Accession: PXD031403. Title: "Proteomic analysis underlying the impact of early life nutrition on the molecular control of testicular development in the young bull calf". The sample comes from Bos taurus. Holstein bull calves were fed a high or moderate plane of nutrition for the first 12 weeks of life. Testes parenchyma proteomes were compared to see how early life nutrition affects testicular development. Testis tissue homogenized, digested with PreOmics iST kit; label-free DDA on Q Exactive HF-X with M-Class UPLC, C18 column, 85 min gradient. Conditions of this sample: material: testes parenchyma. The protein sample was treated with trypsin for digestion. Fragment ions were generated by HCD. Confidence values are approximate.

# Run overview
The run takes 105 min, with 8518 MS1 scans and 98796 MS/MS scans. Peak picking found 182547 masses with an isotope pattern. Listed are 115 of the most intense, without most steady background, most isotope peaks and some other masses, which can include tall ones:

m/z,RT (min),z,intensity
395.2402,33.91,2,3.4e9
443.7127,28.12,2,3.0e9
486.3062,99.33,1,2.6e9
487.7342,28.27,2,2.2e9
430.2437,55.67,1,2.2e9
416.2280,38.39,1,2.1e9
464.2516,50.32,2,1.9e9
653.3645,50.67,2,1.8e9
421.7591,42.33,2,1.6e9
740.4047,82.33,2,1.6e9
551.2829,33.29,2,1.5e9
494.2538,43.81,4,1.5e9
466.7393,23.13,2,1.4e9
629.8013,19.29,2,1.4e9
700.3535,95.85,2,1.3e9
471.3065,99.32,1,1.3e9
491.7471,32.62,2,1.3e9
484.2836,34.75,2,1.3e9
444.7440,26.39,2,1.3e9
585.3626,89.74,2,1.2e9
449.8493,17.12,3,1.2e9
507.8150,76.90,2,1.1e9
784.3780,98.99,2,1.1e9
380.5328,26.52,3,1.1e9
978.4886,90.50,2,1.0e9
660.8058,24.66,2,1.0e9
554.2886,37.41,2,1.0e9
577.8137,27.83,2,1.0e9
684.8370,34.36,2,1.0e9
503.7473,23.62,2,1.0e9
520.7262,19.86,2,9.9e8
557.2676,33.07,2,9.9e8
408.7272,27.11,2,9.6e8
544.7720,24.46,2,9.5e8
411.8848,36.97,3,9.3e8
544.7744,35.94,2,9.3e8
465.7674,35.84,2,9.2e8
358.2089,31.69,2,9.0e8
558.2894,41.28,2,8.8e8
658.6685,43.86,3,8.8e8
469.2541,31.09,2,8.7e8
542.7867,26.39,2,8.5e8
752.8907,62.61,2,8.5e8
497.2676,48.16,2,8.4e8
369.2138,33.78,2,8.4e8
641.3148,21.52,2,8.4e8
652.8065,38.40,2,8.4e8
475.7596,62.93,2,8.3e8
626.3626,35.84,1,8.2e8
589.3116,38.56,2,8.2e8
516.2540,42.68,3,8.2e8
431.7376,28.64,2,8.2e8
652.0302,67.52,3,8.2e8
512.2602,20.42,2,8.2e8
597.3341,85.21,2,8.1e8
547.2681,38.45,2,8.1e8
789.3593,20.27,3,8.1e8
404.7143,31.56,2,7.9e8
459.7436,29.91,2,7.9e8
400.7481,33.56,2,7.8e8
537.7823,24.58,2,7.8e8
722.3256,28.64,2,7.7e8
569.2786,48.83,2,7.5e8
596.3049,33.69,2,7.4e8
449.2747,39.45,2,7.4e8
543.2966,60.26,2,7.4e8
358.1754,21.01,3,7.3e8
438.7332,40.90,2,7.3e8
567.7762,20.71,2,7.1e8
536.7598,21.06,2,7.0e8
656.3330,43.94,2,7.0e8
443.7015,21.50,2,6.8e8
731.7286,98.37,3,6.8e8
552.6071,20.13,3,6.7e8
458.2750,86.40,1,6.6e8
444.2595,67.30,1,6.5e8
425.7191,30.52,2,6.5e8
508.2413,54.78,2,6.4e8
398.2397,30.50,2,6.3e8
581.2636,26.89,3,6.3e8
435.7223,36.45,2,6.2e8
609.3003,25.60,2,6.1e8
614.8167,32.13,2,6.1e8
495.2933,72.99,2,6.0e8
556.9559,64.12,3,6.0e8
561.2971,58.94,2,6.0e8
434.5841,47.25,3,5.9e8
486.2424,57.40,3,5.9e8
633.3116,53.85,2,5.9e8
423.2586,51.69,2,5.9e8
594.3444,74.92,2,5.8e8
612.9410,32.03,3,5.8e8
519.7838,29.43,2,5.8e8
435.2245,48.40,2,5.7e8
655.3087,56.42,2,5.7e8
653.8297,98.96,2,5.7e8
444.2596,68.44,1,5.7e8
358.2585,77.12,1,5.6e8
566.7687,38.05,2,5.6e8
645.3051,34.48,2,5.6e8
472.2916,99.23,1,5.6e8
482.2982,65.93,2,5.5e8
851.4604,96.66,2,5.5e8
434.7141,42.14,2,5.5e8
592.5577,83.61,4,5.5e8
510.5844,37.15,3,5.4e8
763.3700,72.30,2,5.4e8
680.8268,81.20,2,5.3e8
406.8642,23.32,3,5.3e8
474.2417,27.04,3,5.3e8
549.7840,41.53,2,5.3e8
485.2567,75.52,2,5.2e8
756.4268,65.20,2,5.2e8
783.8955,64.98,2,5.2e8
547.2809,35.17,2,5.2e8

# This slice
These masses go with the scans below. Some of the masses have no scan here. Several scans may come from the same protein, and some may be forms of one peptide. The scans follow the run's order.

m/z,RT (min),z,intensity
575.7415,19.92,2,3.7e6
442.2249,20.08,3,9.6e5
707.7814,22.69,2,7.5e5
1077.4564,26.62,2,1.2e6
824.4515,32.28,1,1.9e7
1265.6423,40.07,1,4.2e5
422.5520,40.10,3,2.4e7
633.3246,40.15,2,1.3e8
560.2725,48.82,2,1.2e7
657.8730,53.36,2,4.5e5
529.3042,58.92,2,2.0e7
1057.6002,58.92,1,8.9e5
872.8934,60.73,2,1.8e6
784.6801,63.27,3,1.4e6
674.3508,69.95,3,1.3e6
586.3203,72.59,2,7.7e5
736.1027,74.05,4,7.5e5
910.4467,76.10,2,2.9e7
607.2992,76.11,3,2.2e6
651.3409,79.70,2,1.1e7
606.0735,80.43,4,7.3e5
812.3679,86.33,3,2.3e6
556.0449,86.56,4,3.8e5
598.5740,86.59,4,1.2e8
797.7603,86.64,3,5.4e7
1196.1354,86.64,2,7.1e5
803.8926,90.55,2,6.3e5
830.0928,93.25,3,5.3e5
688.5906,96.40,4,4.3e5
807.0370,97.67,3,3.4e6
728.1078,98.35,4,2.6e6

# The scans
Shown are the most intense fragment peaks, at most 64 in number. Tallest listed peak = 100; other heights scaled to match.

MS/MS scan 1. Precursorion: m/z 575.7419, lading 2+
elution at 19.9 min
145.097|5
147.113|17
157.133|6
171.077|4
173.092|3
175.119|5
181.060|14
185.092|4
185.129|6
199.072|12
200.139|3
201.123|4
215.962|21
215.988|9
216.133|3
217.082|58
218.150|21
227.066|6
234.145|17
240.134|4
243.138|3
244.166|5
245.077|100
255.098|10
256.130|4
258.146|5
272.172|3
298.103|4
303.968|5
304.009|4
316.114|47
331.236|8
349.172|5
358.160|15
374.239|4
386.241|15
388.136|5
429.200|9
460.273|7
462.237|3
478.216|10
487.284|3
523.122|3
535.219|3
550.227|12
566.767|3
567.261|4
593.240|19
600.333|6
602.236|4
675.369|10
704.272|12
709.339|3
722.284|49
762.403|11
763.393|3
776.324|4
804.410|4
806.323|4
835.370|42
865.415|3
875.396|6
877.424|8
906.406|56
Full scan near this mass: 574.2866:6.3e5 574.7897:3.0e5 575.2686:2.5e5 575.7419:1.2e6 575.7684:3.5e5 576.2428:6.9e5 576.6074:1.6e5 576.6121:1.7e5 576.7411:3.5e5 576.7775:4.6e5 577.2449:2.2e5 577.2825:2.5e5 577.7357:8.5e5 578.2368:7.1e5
What it could be:
* DEALEDEDSK (secure, 99%)
Source protein: Eukaryotic translation initiation factor 2 subunit 2 (EIF2S2, Q5E9D0)
Assignments:
mz,ion
147.113,y1
157.133,int. AL-CO
185.129,int. AL
216.133,y2-H2O
217.082,a2
227.066,b2-H2O
234.145,y2
245.077,b2
298.103,b3-H2O
316.114,b3
349.172,y3
358.160,int. LED
429.200,b4
478.216,y4
593.240,y5
704.272,y6-H2O
722.284,y6
835.370,y7
906.406,y8
Apparently also in the isolation window: RYDDPEVQK [z=2] - y3 374.239, b4 550.227, y5 600.333, b6 776.324, b7 875.396

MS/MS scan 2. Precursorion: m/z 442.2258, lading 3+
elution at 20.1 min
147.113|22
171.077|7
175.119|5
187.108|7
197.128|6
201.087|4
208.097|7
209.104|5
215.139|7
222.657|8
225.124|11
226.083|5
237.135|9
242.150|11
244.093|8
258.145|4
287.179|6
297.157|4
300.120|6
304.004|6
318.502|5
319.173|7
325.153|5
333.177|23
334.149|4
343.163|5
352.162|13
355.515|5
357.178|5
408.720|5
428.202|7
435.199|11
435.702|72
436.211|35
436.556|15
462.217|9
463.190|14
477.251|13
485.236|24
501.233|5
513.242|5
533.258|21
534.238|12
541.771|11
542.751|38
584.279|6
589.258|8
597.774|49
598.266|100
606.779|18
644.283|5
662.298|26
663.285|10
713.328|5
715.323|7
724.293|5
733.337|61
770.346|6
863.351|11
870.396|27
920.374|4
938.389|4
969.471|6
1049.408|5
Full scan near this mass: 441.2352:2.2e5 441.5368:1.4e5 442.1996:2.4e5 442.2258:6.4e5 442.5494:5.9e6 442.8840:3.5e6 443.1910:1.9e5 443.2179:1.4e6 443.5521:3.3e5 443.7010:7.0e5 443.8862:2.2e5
What it could be:
* ELEHQDELRR (probable, 90%)
Source protein: Inactive ADP-ribosyltransferase ARH2 (ADPRHL1, Q3ZBM1)
Assignments:
mz,ion
175.119,y1
215.139,a2
222.657,y3++
225.124,b2-H2O
287.179,y4++
318.502,y7+++
408.720,y6++
436.556,parent-NH3+++
477.251,y7++
533.258,y8-NH3++
541.771,y8++
863.351,b7-H2O
Apparently also in the isolation window: LQDVHAEAEGEK [z=3] - y1 147.113, b2 242.150, y3 333.177, b3 357.178, y6 662.298, y7 733.337, y8 870.396, y9 969.471

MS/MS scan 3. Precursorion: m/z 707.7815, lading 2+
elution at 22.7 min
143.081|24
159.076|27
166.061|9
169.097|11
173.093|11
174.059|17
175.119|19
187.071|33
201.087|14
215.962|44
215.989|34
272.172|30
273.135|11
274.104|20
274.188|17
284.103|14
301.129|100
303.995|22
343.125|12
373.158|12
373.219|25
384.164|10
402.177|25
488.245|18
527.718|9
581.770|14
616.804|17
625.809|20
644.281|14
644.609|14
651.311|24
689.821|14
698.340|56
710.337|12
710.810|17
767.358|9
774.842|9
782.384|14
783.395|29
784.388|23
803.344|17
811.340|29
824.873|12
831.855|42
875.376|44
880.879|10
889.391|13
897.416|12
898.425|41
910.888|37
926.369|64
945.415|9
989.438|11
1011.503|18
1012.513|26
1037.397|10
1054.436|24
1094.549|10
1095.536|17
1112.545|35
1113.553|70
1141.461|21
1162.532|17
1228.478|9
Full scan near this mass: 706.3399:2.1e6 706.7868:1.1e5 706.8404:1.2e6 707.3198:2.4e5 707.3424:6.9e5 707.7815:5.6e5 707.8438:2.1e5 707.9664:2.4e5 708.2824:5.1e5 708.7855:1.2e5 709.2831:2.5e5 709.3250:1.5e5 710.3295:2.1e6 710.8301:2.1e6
What it could be:
* DASSQDC(+57.02)YDTPR (secure, 99%)
Source protein: GRB2-associated-binding protein 1 (GAB1, A6QLU3)
Assignments:
mz,ion
159.076,a2
175.119,y1
187.071,b2
272.172,y2
274.104,b3
343.125,b4-H2O
373.219,y3
488.245,y4
527.718,y8++
651.311,y5
811.340,y6
926.369,y7
1037.397,y8-NH3
1054.436,y8
1141.461,y9
1228.478,y10

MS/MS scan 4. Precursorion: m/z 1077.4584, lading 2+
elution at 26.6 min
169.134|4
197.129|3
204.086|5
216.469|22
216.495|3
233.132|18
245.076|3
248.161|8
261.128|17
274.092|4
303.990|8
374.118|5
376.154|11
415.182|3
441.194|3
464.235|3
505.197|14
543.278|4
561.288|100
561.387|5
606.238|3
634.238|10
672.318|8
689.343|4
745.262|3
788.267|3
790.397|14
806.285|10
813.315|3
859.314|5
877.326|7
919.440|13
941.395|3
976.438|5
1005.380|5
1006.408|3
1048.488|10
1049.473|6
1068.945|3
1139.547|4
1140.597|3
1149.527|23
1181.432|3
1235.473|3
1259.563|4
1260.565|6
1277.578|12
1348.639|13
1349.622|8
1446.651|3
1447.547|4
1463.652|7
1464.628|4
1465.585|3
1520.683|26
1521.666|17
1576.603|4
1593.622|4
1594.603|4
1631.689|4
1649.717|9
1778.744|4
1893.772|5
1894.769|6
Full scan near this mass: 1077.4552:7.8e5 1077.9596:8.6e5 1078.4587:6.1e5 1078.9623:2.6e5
What it could be:
* M(+15.99)LDEEGDAQTEETQPSETK (secure, 99%)
Source protein: Eukaryotic translation initiation factor 2 subunit 2 (EIF2S2, Q5E9D0)
Assignments:
mz,ion
197.129,b2-CH4SO
233.132,a2
245.076,int. DE
248.161,y2
261.128,b2
374.118,int. DEE
376.154,b3
415.182,int. PSET
464.235,y4
505.197,b4
543.278,y5-H2O
561.288,y5
634.238,b5
672.318,y6-NH3
689.343,y6
788.267,b7-H2O
790.397,y7
806.285,b7
859.314,b8-H2O
877.326,b8
919.440,y8
1005.380,b9
1048.488,y9
1068.945,parent-NH3++
1149.527,y10
1235.473,b11
1259.563,y11-H2O
1260.565,y11-NH3
1277.578,y11
1348.639,y12
1447.547,b13-H2O
1463.652,y13
1465.585,b13
1520.683,y14
1576.603,b14-NH3
1593.622,b14
1631.689,y15-H2O
1649.717,y15
1778.744,y16
1893.772,y17
1894.769,y17 13C

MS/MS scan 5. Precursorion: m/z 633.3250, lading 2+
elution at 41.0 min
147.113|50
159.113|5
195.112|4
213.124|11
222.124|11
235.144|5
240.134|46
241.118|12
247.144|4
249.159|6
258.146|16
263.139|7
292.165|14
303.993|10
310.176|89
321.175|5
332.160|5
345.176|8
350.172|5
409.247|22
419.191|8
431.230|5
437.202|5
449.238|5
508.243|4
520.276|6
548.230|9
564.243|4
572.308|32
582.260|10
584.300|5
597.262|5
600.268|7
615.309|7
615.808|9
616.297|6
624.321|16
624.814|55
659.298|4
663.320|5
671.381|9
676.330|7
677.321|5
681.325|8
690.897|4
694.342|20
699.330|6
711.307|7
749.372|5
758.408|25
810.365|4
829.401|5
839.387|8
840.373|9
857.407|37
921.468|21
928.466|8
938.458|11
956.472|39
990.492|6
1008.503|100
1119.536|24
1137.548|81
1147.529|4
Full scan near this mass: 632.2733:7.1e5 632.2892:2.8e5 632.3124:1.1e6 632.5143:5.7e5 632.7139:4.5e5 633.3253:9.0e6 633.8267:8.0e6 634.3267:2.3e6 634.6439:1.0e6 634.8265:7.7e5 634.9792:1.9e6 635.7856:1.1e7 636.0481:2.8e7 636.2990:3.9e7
What it could be:
* KESYSVYVYK (secure, 99%)
Source protein: Histone H2B type 1-K (H2BC12, Q2M2T1) (or a close relative)
Assignments:
mz,ion
147.113,y1
235.144,int. VY-CO
240.134,b2-H2O
241.118,b2-NH3
258.146,b2
263.139,int. VY
292.165,y2-H2O
310.176,y2
332.160,int. YSV-H2O
345.176,b3
350.172,int. YSV
409.247,y3
437.202,int. SYSV
449.238,int. SVYV
508.243,b4
572.308,y4
624.321,parent-H2O++
624.814,parent-NH3++
671.381,y5
676.330,b6-H2O
677.321,b6-NH3
694.342,b6
758.408,y6
839.387,b7-H2O
840.373,b7-NH3
857.407,b7
921.468,y7
938.458,b8-H2O
956.472,b8
990.492,y8-H2O
1008.503,y8
1119.536,b9
1137.548,y9

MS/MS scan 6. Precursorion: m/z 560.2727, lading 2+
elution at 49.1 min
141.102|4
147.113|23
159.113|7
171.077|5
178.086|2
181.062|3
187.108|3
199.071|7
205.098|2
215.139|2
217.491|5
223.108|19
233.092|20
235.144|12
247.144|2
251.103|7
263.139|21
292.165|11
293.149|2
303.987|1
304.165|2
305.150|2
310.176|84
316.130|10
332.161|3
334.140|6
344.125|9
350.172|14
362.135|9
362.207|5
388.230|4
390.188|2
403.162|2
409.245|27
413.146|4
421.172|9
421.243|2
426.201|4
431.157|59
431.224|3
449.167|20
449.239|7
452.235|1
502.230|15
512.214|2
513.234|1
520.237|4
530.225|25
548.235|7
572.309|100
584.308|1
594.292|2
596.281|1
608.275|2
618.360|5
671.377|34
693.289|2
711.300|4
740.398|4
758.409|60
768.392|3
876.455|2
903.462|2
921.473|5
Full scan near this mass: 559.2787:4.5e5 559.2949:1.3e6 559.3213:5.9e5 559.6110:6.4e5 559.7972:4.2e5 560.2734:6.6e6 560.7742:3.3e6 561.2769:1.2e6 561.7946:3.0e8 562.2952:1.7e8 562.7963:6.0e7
What it could be:
* E(-18.01)SYSVYVYK (uncertain, 45%)
* ES(-18.01)YSVYVYK (uncertain, 45%)
Same sequence; the site is what is uncertain.
Source protein: Histone H2B type 1-K (H2BC12, Q2M2T1) (or a close relative)
Assignments (first sequence):
mz,ion
147.113,y1
159.113,int. SV-CO
171.077,a2
181.062,b2-H2O
187.108,int. SV
199.071,b2
223.108,int. SY-CO
233.092,int. SY-H2O
235.144,int. VY-CO
251.103,int. SY
263.139,int. VY
292.165,y2-H2O
293.149,y2-NH3
310.176,y2
332.161,int. YSV-H2O
334.140,a3
344.125,b3-H2O
350.172,int. YSV
362.135,b3
362.207,int. VYV
409.245,y3
421.172,a4
426.201,int. YVY
431.157,b4-H2O
449.167,b4
449.239,int. SVYV
452.235,y7-H2O++
513.234,int. YSVY
520.237,a5
530.225,b5-H2O
548.235,b5
572.309,y4
671.377,y5
693.289,b6-H2O
711.300,b6
740.398,y6-H2O
758.409,y6
903.462,y7-H2O
921.473,y7

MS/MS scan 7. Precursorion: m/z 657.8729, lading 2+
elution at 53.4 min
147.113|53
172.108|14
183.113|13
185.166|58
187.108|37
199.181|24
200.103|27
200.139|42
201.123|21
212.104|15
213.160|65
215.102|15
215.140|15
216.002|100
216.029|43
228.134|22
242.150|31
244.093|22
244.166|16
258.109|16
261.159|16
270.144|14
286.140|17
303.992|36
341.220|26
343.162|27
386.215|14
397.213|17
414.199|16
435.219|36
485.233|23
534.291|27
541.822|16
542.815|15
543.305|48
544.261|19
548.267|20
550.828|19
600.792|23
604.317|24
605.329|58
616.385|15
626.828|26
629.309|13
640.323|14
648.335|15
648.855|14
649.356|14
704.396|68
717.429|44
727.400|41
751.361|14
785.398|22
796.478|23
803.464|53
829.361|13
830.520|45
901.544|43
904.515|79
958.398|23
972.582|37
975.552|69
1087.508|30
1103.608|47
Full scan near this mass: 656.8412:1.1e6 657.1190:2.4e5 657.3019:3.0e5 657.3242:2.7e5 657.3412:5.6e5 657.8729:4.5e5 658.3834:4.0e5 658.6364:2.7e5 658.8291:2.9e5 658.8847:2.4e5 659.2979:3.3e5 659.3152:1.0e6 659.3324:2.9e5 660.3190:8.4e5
What it could be:
* DVQAALTLAREK (secure, 99%)
Source protein: 3-hydroxyacyl-CoA dehydrogenase type-2 (HSD17B10, O02691)
Assignments:
mz,ion
147.113,y1
187.108,a2
215.102,b2
343.162,b3
414.199,b4
485.233,b5
541.822,y10-H2O++
550.828,y10++
616.385,y5
648.855,parent-H2O++
649.356,parent-NH3++
717.429,y6
830.520,y7
901.544,y8
972.582,y9
Apparently also in the isolation window: VLQATVVAVGSGSK [z=2] - b2 213.160, b3 341.220, y5 435.219, y6 534.291, y7 605.329, y8 704.396, y9 803.464, y10 904.515, y11 975.552, y12 1103.608

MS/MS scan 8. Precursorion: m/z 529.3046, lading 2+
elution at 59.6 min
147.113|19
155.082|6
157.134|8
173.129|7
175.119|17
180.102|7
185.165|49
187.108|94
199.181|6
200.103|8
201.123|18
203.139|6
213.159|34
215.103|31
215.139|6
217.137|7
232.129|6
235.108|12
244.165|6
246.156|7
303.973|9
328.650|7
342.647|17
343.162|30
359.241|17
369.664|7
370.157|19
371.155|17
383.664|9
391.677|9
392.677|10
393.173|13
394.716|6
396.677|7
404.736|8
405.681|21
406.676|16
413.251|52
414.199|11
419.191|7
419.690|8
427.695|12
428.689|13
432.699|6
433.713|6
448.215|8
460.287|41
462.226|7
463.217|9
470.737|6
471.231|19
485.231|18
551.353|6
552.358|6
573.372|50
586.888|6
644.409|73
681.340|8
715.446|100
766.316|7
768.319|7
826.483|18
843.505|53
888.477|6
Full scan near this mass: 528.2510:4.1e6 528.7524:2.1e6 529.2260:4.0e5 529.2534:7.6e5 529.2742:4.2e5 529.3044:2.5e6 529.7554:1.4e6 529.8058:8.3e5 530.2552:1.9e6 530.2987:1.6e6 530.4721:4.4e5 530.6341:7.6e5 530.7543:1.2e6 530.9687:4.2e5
Relative to scan 7, this peptide measures about 257.14 Da lighter. The peaks in common include that scan's b2, b3, b4 and b5. Moved by the same mass: scan 7's y5 to 359.241 (y3 here), y6 to 460.287 (y4 here), y7 to 573.372 (y5 here), y8 to 644.409 (y6 here), y9 to 715.446 (y7 here).
What it could be:
* DVQAALTLAR (secure, 99%)
Source protein: 3-hydroxyacyl-CoA dehydrogenase type-2 (HSD17B10, O02691)
Assignments:
mz,ion
175.119,y1
187.108,a2
200.103,int. QA
215.103,b2
215.139,int. LT
246.156,y2
343.162,b3
359.241,y3
413.251,y8-H2O++
414.199,b4
460.287,y4
485.231,b5
573.372,y5
644.409,y6
715.446,y7
826.483,y8-NH3
843.505,y8

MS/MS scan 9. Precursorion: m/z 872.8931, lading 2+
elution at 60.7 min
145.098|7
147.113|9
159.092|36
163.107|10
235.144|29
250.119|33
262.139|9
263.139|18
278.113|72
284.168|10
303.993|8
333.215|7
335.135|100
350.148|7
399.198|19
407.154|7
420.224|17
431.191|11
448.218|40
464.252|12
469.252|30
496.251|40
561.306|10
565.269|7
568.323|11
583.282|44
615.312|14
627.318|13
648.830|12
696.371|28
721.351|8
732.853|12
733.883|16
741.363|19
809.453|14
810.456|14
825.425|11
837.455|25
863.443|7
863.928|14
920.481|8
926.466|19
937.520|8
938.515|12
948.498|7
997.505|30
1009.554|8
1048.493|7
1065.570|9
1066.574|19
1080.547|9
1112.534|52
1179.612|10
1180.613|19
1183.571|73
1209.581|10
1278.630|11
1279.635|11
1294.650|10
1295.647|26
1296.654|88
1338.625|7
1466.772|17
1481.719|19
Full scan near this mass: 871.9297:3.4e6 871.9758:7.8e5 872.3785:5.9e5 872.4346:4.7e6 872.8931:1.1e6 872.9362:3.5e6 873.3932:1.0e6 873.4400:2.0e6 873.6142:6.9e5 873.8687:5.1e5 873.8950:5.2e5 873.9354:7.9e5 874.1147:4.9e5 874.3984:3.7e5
What it could be:
* YGGEEEDQPIYM(+15.99)AVK (secure, 99%)
Source protein: Neudesin (NENF, Q1JQA5)
Assignments:
mz,ion
147.113,y1
250.119,a3
278.113,b3
407.154,b4
464.252,y4
627.318,y5
837.455,y7
1080.547,y9
1209.581,y10
1338.625,y11
Apparently also in the isolation window: VYWDNGAQIISPHDK [z=2] - y2 262.139, b2 263.139, y3 399.198, y4 496.251, y5 583.282, y6 696.371, y7 809.453, y10 1065.570, y11 1179.612, b13 1481.719

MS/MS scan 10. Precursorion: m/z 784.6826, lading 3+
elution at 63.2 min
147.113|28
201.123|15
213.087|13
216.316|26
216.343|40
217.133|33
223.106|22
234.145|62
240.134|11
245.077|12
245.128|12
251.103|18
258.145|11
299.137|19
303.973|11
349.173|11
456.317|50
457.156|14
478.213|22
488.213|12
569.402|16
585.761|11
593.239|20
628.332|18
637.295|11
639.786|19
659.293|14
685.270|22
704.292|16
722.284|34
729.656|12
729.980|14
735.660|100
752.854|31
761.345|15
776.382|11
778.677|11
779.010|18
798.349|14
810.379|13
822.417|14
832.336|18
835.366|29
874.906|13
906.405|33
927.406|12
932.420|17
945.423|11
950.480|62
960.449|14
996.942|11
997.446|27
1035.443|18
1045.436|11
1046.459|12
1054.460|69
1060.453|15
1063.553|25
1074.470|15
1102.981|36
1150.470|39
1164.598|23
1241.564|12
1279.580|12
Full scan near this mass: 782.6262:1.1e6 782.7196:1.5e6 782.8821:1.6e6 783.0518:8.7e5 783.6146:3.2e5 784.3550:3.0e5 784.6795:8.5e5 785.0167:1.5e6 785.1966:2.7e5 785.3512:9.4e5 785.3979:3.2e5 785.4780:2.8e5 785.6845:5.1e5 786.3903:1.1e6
Against scan 1, this peptide measures about 1201.56 Da heavier. Recurring here: scan 1's y1, y2, y3, y4, y5, y6, y7 and y8.
What it could be:
* FPDEDEVLEKDEALEDEDSK (secure, 99%)
Source protein: Eukaryotic translation initiation factor 2 subunit 2 (EIF2S2, Q5E9D0)
Assignments:
mz,ion
147.113,y1
213.087,int. PD
217.133,a2
234.145,y2
240.134,int. EK-H2O
245.077,int. DE
245.128,b2
258.145,int. EK
349.173,y3
457.156,int. PDED
478.213,y4
593.239,y5
639.786,y11++
659.293,b11++
685.270,int. PDEDEV
722.284,y6
735.660,y19+++
778.677,parent-H2O+++
779.010,parent-NH3+++
810.379,y14++
832.336,b7
835.366,y7
874.906,y15++
906.405,y8
927.406,b8-H2O
932.420,y16++
945.423,b8
996.942,y17++
1035.443,y9
1045.436,y18-H2O++
1054.460,y18++
1074.470,b9
1102.981,y19++
1150.470,y10

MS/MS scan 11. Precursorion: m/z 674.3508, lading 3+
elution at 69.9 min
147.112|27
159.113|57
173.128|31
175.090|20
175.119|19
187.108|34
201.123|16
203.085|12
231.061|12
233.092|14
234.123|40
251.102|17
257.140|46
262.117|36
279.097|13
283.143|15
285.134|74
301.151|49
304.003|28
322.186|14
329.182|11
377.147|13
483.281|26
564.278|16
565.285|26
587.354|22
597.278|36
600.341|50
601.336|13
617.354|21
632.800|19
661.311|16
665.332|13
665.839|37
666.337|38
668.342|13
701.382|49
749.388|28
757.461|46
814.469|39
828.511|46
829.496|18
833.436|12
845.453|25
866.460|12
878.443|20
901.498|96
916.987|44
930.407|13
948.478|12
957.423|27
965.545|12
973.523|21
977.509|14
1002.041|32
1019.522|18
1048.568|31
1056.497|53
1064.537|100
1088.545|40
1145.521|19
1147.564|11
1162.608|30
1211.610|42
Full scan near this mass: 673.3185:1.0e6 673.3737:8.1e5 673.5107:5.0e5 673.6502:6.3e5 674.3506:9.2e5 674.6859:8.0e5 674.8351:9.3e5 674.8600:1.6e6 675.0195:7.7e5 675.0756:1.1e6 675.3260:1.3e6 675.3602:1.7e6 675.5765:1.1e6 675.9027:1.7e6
What it could be:
* AEQLRDDEVHAGLGELLR (probable, 85%)
Source protein: Serpin H1 (SERPINH1, Q2KJH6)
Assignments:
mz,ion
175.119,y1
301.151,a3
483.281,y9++
587.354,y5
597.278,b10++
632.800,b11++
661.311,b12++
668.342,parent-H2O+++
757.461,y7
957.423,b8
965.545,y9
1056.497,b9

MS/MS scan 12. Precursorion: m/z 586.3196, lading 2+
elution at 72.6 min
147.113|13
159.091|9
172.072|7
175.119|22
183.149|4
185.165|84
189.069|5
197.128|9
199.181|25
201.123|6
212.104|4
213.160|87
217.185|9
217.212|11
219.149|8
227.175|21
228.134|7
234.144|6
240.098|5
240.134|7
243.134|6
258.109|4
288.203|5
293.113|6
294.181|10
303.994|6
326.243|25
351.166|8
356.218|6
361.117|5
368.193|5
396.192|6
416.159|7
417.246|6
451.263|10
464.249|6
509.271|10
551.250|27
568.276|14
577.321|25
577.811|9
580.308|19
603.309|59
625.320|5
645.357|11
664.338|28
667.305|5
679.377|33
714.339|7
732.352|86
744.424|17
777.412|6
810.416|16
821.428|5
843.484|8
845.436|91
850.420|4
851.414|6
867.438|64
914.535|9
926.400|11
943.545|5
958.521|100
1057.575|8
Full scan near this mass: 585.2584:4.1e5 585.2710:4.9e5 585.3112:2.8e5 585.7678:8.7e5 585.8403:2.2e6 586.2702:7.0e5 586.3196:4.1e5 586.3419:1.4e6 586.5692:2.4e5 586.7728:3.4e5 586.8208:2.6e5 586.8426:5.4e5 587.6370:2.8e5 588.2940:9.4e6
What it could be:
* QEAVVEDLLR (probable, 90%)
Source protein: Nuclear factor NF-kappa-B p105 subunit (NFKB1, A0AAA9T8S7)
Assignments:
mz,ion
175.119,y1
240.098,b2-H2O
258.109,b2
288.203,y2
509.271,b5-H2O
577.811,parent-NH3++
645.357,y5
744.424,y6
843.484,y7
914.535,y8
Apparently also in the isolation window: LVILEGELER [z=2] - b2 213.160, b3 326.243, y3 417.246, y5 603.309, y6 732.352, y7 845.436, y8 958.521

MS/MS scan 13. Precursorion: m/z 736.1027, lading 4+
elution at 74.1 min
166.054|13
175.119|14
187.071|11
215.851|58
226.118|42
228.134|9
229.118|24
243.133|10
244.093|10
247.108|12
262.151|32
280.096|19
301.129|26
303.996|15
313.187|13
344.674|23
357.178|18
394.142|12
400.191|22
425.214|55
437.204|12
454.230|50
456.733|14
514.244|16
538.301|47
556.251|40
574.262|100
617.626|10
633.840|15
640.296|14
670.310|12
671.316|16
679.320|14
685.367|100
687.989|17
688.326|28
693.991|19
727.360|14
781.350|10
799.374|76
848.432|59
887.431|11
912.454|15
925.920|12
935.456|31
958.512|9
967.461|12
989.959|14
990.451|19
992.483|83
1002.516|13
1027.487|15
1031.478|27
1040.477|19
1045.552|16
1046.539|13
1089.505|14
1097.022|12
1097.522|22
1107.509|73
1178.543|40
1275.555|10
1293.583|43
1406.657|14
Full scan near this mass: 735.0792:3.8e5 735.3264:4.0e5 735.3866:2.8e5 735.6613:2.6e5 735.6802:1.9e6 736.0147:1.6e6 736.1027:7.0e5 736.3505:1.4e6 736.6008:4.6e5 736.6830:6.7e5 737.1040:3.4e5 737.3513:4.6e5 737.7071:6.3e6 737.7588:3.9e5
What it could be:
* VAHAKEENLSMHQM(+15.99)LDQTLLELNNM(+15.99) (uncertain, 50%)
* VAHAKEENLSM(+15.99)HQMLDQTLLELNNM(+15.99) (uncertain, 40%)
Same sequence; the site is what is uncertain.
Source protein: Tropomyosin alpha-4 chain (TPM1, A0A3Q1N0N4)
Assignments (first sequence):
mz,ion
166.054,y1
280.096,y2
394.142,y3
617.626,b16+++
693.991,b18+++
925.920,b16++
989.959,b17++
1031.478,b18-H2O++
1040.477,b18++
1097.022,b19++
1097.522,b19++ 13C
Apparently also in the isolation window: YHTTAPQLDADGSYFLYSR [z=3] - y1 175.119, y2 262.151, b2 301.129, y3 425.214, y4 538.301, b5 574.262, b6 671.316, y5 685.367, b7 799.374, y6 848.432, b8 912.454, y7 935.456, y8 992.483, b9 1027.487, y9 1107.509, y10 1178.543, y11 1293.583, y12 1406.657

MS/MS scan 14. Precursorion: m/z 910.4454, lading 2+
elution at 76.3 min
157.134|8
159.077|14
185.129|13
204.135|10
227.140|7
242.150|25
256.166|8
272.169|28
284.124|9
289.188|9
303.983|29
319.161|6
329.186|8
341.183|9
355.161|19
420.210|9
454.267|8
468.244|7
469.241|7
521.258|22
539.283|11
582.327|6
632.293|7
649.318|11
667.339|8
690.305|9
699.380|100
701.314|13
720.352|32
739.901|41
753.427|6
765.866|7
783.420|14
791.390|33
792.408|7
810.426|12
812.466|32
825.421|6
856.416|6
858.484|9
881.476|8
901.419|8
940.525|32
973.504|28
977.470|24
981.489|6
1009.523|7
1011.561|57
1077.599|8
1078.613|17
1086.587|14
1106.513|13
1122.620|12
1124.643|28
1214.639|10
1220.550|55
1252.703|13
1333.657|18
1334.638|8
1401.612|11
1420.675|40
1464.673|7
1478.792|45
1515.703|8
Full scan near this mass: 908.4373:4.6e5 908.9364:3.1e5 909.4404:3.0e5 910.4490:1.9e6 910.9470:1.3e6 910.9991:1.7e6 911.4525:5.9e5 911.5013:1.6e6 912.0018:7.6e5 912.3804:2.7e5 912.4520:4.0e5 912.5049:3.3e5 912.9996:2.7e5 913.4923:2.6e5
What it could be:
* SALQSINEWAAQTTDGK (secure, 99%)
Source protein: Serpin H1 (SERPINH1, Q2KJH6)
Assignments:
mz,ion
159.077,b2
204.135,y2
319.161,y3
420.210,y4
469.241,b5-H2O
521.258,y5
582.327,b6-H2O
632.293,y6-NH3
649.318,y6
720.352,y7
765.866,y14-H2O++
791.390,y8
977.470,y9
1106.513,y10
1220.550,y11
1420.675,y13
Apparently also in the isolation window: ALASPEQLAQLPSSGVPR [z=2] - b2 185.129, b3 256.166, y7 699.380, y8 812.466, b9 881.476, y9 940.525, y10 1011.561, b11 1122.620, y11 1124.643, y12 1252.703, y14 1478.792

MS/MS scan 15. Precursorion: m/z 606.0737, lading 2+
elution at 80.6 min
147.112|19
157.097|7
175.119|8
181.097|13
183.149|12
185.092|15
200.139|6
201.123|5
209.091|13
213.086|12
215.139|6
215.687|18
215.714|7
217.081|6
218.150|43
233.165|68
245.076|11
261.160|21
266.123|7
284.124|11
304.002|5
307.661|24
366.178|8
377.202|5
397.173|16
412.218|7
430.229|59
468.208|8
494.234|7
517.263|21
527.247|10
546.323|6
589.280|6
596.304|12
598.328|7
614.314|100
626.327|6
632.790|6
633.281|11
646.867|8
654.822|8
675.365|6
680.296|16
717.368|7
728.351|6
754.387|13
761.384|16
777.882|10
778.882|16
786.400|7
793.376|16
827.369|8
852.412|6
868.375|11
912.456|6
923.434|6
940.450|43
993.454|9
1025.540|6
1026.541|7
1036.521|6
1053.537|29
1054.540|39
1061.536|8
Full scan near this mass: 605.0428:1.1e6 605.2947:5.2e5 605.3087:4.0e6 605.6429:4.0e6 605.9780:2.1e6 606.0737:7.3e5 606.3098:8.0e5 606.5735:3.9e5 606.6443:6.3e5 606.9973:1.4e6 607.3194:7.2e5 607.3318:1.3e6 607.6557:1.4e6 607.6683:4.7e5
What it could be: no peptide assigned
Several fragments fit a peptide of similar m/z: FLLDHQGELFPSPDAK [z=3] - y1 147.112, y2 218.150, b2 261.160, y4 430.229, y5 517.263, y6 614.314, b5 626.327, b6 754.387, y7 761.384, b8 940.450, b9 1053.537

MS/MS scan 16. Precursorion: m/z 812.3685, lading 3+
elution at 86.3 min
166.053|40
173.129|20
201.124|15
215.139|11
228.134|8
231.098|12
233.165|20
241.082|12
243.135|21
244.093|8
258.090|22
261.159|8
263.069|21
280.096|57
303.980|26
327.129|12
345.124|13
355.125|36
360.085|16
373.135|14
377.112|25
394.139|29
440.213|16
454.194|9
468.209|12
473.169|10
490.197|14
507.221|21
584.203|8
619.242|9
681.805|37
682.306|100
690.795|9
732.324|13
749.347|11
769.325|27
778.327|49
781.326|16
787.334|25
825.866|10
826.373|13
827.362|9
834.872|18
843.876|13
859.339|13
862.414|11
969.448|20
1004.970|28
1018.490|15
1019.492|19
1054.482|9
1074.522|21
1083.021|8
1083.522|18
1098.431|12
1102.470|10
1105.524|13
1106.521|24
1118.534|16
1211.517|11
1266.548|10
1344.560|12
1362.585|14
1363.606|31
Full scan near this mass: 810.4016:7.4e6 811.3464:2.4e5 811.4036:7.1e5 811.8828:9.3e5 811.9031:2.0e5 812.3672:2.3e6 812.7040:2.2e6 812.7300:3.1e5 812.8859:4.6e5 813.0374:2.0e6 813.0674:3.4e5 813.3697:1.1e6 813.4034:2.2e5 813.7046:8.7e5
What it could be:
* EENLSMHQM(+15.99)LDQTLLELNNM(+15.99) (uncertain, 60%)
* EENLSM(+15.99)HQMLDQTLLELNNM(+15.99) (outside chance, 25%)
Same sequence; the site is what is uncertain.
Source protein: Tropomyosin alpha-4 chain (TPM1, A0A3Q1N0N4)
Assignments (first sequence):
mz,ion
166.053,y1
173.129,int. LS-CO
201.124,int. LS
215.139,int. TL
228.134,int. NL
231.098,a2
241.082,b2-H2O
243.135,int. LE
244.093,int. EN
263.069,y2-NH3
280.096,y2
355.125,b3-H2O
373.135,b3
377.112,y3-NH3
394.139,y3
468.209,b4-H2O
490.197,y4-NH3
507.221,y4
619.242,y5-NH3
732.324,y6-NH3
749.347,y6
778.327,b13-H2O++
787.334,b13++
834.872,b14-H2O++
843.876,b14++
1074.522,y9-NH3
1098.431,b9-H2O
1211.517,b10-H2O
1344.560,b11

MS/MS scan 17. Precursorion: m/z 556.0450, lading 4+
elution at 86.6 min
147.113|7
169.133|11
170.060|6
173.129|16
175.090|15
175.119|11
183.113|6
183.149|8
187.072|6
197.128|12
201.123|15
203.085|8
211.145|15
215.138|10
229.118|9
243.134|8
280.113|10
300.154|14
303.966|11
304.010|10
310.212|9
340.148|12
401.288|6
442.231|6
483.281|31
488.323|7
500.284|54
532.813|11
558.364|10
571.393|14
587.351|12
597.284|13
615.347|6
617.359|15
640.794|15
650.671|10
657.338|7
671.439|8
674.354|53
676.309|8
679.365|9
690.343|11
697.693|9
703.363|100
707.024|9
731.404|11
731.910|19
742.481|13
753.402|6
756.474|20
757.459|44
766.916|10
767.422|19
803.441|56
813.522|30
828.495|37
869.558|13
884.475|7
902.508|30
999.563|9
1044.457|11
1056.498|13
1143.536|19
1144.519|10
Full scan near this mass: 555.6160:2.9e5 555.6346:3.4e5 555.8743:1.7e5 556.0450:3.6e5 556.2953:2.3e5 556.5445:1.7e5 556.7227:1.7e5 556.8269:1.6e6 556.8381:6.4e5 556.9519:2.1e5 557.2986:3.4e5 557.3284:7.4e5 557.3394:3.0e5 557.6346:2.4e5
Against scan 11, this peptide measures about 200.12 Da heavier. Recurring here: that scan's y1, y5, y7 and y9++.
What it could be:
* LSAEQLRDDEVHAGLGELLR (secure, 99%)
Source protein: Serpin H1 (SERPINH1, Q2KJH6)
Assignments:
mz,ion
173.129,a2
175.119,y1
183.113,b2-H2O
201.123,b2
300.154,int. LGE
401.288,y3
442.231,int. AEQL
483.281,y9++
532.813,y10++
587.351,y5
650.671,y17+++
674.354,y18+++
703.363,y19+++
757.459,y7
828.495,y8

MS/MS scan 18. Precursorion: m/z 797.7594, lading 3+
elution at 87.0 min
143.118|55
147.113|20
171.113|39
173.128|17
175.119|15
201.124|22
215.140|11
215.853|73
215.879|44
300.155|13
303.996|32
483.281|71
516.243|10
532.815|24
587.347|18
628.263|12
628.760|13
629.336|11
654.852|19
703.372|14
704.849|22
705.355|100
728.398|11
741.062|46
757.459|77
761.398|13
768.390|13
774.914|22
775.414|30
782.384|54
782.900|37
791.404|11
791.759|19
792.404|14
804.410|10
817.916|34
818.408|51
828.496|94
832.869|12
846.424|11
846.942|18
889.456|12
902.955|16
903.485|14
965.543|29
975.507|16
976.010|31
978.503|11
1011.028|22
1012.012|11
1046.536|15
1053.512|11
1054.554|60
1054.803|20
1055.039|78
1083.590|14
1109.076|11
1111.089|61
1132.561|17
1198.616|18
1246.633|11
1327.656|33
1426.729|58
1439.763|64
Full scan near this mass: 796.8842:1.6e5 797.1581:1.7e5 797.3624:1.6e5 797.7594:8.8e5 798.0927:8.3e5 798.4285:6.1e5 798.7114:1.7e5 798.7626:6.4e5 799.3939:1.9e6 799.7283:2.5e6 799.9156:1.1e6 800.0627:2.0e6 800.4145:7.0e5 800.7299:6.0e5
Compared with scan 17, this peptide measures about 170.11 Da heavier. Shared peaks include that scan's y1, y5, y7, y8, y9++ and y10++.
What it could be:
* AVLSAEQLRDDEVHAGLGELLR (secure, 99%)
Source protein: Serpin H1 (SERPINH1, Q2KJH6)
Assignments:
mz,ion
143.118,a2
171.113,b2
173.128,int. LS-CO
175.119,y1
201.124,int. LS
300.155,int. LGE
483.281,y9++
532.815,y10++
587.347,y5
654.852,y12++
704.849,b13-H2O++
705.355,b13-NH3++
741.062,y20+++
757.459,y7
782.384,b14++
791.759,parent-H2O+++
817.916,b15++
828.496,y8
846.424,b16++
846.942,y15++
902.955,b17++
965.543,y9
975.507,y17++
976.010,y17++ 13C
1011.028,y18++
1054.554,y19++
1083.590,b10
1109.076,b21++
1111.089,y20++
1198.616,b11
1327.656,b12
1426.729,b13

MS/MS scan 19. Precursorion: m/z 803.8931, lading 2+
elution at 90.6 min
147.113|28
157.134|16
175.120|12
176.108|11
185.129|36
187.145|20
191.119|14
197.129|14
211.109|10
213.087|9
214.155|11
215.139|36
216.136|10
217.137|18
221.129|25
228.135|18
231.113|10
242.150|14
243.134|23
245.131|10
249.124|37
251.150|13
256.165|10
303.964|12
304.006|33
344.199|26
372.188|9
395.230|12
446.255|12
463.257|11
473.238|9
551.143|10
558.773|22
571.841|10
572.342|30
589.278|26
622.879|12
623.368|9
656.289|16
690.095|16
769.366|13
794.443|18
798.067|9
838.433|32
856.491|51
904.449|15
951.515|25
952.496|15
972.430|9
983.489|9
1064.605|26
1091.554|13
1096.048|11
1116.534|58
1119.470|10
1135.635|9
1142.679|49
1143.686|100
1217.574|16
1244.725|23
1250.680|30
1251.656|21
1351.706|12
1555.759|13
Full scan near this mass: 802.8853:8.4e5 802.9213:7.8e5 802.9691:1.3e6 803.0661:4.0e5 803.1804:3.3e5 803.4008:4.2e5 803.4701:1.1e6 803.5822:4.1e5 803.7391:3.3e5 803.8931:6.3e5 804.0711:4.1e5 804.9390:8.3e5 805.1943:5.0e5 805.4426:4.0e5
What it could be:
* ELFTPDMIEDIQR (probable, 90%)
Source protein: Caspase-9 (CASP9, E1BNU2)
Assignments:
mz,ion
175.120,y1
215.139,a2
243.134,b2
372.188,b3-H2O
473.238,b4-H2O
558.773,y9++
904.449,y7
1116.534,y9
1217.574,y10

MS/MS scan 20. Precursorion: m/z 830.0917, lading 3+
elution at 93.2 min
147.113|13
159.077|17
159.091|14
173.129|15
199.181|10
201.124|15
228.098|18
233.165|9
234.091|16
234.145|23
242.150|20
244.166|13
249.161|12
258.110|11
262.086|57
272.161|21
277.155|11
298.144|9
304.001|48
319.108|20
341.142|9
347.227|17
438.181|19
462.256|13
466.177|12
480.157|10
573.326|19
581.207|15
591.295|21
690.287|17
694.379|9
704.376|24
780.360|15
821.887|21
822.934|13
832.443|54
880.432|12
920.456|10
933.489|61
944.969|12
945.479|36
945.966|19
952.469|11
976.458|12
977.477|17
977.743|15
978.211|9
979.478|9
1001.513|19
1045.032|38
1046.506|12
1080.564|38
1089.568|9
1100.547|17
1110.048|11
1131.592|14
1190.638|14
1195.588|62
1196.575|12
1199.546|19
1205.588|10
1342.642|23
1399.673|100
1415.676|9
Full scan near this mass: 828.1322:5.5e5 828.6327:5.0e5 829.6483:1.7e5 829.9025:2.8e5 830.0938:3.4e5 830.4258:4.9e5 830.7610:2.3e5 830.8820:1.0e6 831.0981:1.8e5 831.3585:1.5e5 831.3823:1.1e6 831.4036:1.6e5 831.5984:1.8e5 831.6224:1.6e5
What it could be:
* SALQSIN(+0.98)EWAAQTTDGKLPEVTK (probable, 85%)
Source protein: Serpin H1 (SERPINH1, Q2KJH6)
Assignments:
mz,ion
147.113,y1
159.077,b2
159.091,immonium W
244.166,a3
272.161,b3
347.227,y3
573.326,y5
694.379,y13++
822.934,y15++
944.969,y17++
1001.513,y18++
1045.032,y19++
1100.547,y20-NH3++

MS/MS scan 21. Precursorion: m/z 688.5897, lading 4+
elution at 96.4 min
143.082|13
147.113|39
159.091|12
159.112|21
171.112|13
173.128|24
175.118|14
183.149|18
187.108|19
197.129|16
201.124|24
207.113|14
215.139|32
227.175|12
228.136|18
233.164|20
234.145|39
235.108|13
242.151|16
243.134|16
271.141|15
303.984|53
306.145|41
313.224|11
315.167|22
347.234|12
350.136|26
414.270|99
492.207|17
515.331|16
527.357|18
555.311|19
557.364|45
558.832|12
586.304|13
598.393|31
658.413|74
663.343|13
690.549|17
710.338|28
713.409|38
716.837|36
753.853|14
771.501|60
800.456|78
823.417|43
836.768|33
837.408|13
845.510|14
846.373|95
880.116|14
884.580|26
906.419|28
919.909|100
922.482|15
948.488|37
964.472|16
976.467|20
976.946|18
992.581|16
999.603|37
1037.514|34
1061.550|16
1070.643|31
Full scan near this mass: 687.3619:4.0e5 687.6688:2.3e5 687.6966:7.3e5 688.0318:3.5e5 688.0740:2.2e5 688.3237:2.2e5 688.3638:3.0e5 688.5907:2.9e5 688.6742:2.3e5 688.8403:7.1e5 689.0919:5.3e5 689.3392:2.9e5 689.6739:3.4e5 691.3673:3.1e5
What it could be:
* GSDPSVHQRPPSEMADFLSDAIPGLK (probable, 90%)
Source protein: TBC1 domain family member 15 (TBC1D15, A0A3Q1MTW0)
Assignments:
mz,ion
147.113,y1
159.112,y3++
414.270,y4
527.357,y5
598.393,y6
713.409,y7
800.456,y8
837.408,y16-NH3++
846.373,b16++
919.909,b17++
964.472,b9
976.467,b18++

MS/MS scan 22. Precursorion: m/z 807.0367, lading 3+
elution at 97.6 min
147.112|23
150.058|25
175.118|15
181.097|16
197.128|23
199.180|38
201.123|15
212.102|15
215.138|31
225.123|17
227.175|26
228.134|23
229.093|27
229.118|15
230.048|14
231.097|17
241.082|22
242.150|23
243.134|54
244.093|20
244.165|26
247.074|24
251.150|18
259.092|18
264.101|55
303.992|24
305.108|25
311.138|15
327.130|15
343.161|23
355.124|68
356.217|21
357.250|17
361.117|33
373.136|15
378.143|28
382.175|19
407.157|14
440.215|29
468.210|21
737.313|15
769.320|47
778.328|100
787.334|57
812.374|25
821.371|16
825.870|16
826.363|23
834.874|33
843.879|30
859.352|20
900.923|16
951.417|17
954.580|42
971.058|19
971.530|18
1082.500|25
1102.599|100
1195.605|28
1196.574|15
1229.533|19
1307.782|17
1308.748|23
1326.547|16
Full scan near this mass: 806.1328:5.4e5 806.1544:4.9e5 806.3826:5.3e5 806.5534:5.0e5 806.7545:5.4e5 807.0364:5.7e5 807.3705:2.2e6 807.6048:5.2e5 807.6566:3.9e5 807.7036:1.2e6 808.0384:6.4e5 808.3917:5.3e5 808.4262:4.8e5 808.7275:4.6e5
What it could be:
* EENLSMHQM(+15.99)LDQTLLELNNM (favoured, 75%)
* EENLSM(+15.99)HQMLDQTLLELNNM (outside chance, 15%)
Same sequence; the site is what is uncertain.
Source protein: Tropomyosin alpha-4 chain (TPM1, A0A3Q1N0N4)
Assignments (first sequence):
mz,ion
150.058,y1
231.097,a2
241.082,b2-H2O
247.074,y2-NH3
259.092,b2
264.101,y2
355.124,b3-H2O
356.217,int. LLE
361.117,y3-NH3
373.136,b3
378.143,y3
468.210,b4-H2O
778.328,b13-H2O++
787.334,b13++
834.874,b14-H2O++
843.879,b14++
1229.533,b10
1326.547,b11-H2O

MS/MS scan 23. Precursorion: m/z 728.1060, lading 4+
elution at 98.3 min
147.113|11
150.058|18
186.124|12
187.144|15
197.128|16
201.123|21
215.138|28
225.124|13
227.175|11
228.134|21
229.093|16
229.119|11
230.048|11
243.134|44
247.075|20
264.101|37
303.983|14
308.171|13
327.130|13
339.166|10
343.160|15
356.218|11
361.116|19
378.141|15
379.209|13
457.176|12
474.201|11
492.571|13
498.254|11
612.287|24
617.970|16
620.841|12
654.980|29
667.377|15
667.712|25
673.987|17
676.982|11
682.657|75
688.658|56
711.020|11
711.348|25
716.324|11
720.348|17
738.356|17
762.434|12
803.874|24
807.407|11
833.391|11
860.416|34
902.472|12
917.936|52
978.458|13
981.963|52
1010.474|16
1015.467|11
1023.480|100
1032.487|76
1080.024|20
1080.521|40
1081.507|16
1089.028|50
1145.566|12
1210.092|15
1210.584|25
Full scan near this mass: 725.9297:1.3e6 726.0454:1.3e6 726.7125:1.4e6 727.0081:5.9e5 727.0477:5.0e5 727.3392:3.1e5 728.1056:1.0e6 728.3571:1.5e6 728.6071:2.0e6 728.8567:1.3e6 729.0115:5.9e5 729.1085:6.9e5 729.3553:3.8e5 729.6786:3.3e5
What it could be:
* VAHAKEENLSMHQMLDQTLLELNNM (secure, 99%)
Source protein: Tropomyosin alpha-4 chain (TPM1, A0A3Q1N0N4)
Assignments:
mz,ion
150.058,y1
187.144,int. TL-CO
197.128,int. TL-H2O
201.123,int. LS
215.138,int. TL
225.124,int. LE-H2O
227.175,int. LL
228.134,int. NL
229.093,int. NN
229.119,int. LD
243.134,int. LE
247.075,y2-NH3
264.101,y2
308.171,b3
356.218,int. LLE
361.116,y3-NH3
378.141,y3
379.209,b4
474.201,y4-NH3
492.571,b13+++
612.287,b16+++
654.980,b17+++
688.658,b18+++
716.324,y6-NH3
738.356,b13++
803.874,b14++
860.416,b15++
917.936,b16++
981.963,b17++
1023.480,b18-H2O++
1032.487,b18++
1080.024,b19-H2O++
1080.521,b19-NH3++
1089.028,b19++
1145.566,b20++
1210.092,b21++
1210.584,b11

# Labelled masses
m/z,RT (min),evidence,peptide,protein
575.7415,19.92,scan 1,DEALEDEDSK,EIF2S2
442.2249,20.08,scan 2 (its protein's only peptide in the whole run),ELEHQDELRR,ADPRHL1 (rests on one peptide)
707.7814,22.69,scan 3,DASSQDC(+57.02)YDTPR,GAB1
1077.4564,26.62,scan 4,M(+15.99)LDEEGDAQTEETQPSETK,EIF2S2
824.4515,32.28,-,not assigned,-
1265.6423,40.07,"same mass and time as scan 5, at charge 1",KESYSVYVYK,H2BC12 (or a close relative)
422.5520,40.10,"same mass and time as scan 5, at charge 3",KESYSVYVYK,H2BC12 (or a close relative)
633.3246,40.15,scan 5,KESYSVYVYK,H2BC12 (or a close relative)
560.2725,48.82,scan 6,E(-18.01)SYSVYVYK (site uncertain),H2BC12 (or a close relative)
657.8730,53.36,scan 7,DVQAALTLAREK,HSD17B10
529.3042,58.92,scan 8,DVQAALTLAR,HSD17B10
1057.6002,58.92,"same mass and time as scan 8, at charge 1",DVQAALTLAR,HSD17B10
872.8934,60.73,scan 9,YGGEEEDQPIYM(+15.99)AVK,NENF
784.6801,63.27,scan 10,FPDEDEVLEKDEALEDEDSK,EIF2S2
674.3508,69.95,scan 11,AEQLRDDEVHAGLGELLR,SERPINH1
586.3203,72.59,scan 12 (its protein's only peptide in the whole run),QEAVVEDLLR,NFKB1 (rests on one peptide)
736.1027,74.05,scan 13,VAHAKEENLSMHQM(+15.99)LDQTLLELNNM(+15.99) (site uncertain),TPM1
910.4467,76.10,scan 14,SALQSINEWAAQTTDGK,SERPINH1
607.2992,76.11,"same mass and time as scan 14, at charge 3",SALQSINEWAAQTTDGK,SERPINH1
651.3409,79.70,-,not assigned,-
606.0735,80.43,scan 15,not assigned,-
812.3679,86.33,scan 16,EENLSMHQM(+15.99)LDQTLLELNNM(+15.99) (site uncertain),TPM1
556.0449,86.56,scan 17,LSAEQLRDDEVHAGLGELLR,SERPINH1
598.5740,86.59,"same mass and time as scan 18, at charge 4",AVLSAEQLRDDEVHAGLGELLR,SERPINH1
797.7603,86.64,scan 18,AVLSAEQLRDDEVHAGLGELLR,SERPINH1
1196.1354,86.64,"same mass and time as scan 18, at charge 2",AVLSAEQLRDDEVHAGLGELLR,SERPINH1
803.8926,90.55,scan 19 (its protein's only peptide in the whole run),ELFTPDMIEDIQR,CASP9 (rests on one peptide)
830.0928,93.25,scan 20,SALQSIN(+0.98)EWAAQTTDGKLPEVTK,SERPINH1
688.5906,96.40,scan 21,GSDPSVHQRPPSEMADFLSDAIPGLK,TBC1D15
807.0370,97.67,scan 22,EENLSMHQM(+15.99)LDQTLLELNNM (site uncertain),TPM1
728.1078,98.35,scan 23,VAHAKEENLSMHQMLDQTLLELNNM,TPM1

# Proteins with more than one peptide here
- Scans 1, 4 and 10: 3 peptides of Eukaryotic translation initiation factor 2 subunit 2 (EIF2S2, Q5E9D0). These scans cover residues 24-42 and 133-152 of its 333 residues.
- Scans 5 and 6: 2 peptides of Histone H2B type 1-K (H2BC12, Q2M2T1). These scans cover residues 35-44 of its 126 residues. Each could also come from a close relative.
- Scans 7 and 8: 2 peptides of 3-hydroxyacyl-CoA dehydrogenase type-2 (HSD17B10, O02691). These scans cover residues 70-81 of its 261 residues.
- Scans 11, 14, 17, 18 and 20: 5 peptides of Serpin H1 (SERPINH1, Q2KJH6). These scans cover residues 95-116 and 168-190 of its 418 residues.
- Scans 13, 16, 22 and 23: 2 peptides of Tropomyosin alpha-4 chain (TPM1, A0A3Q1N0N4). These scans cover residues 433-457 of its 457 residues.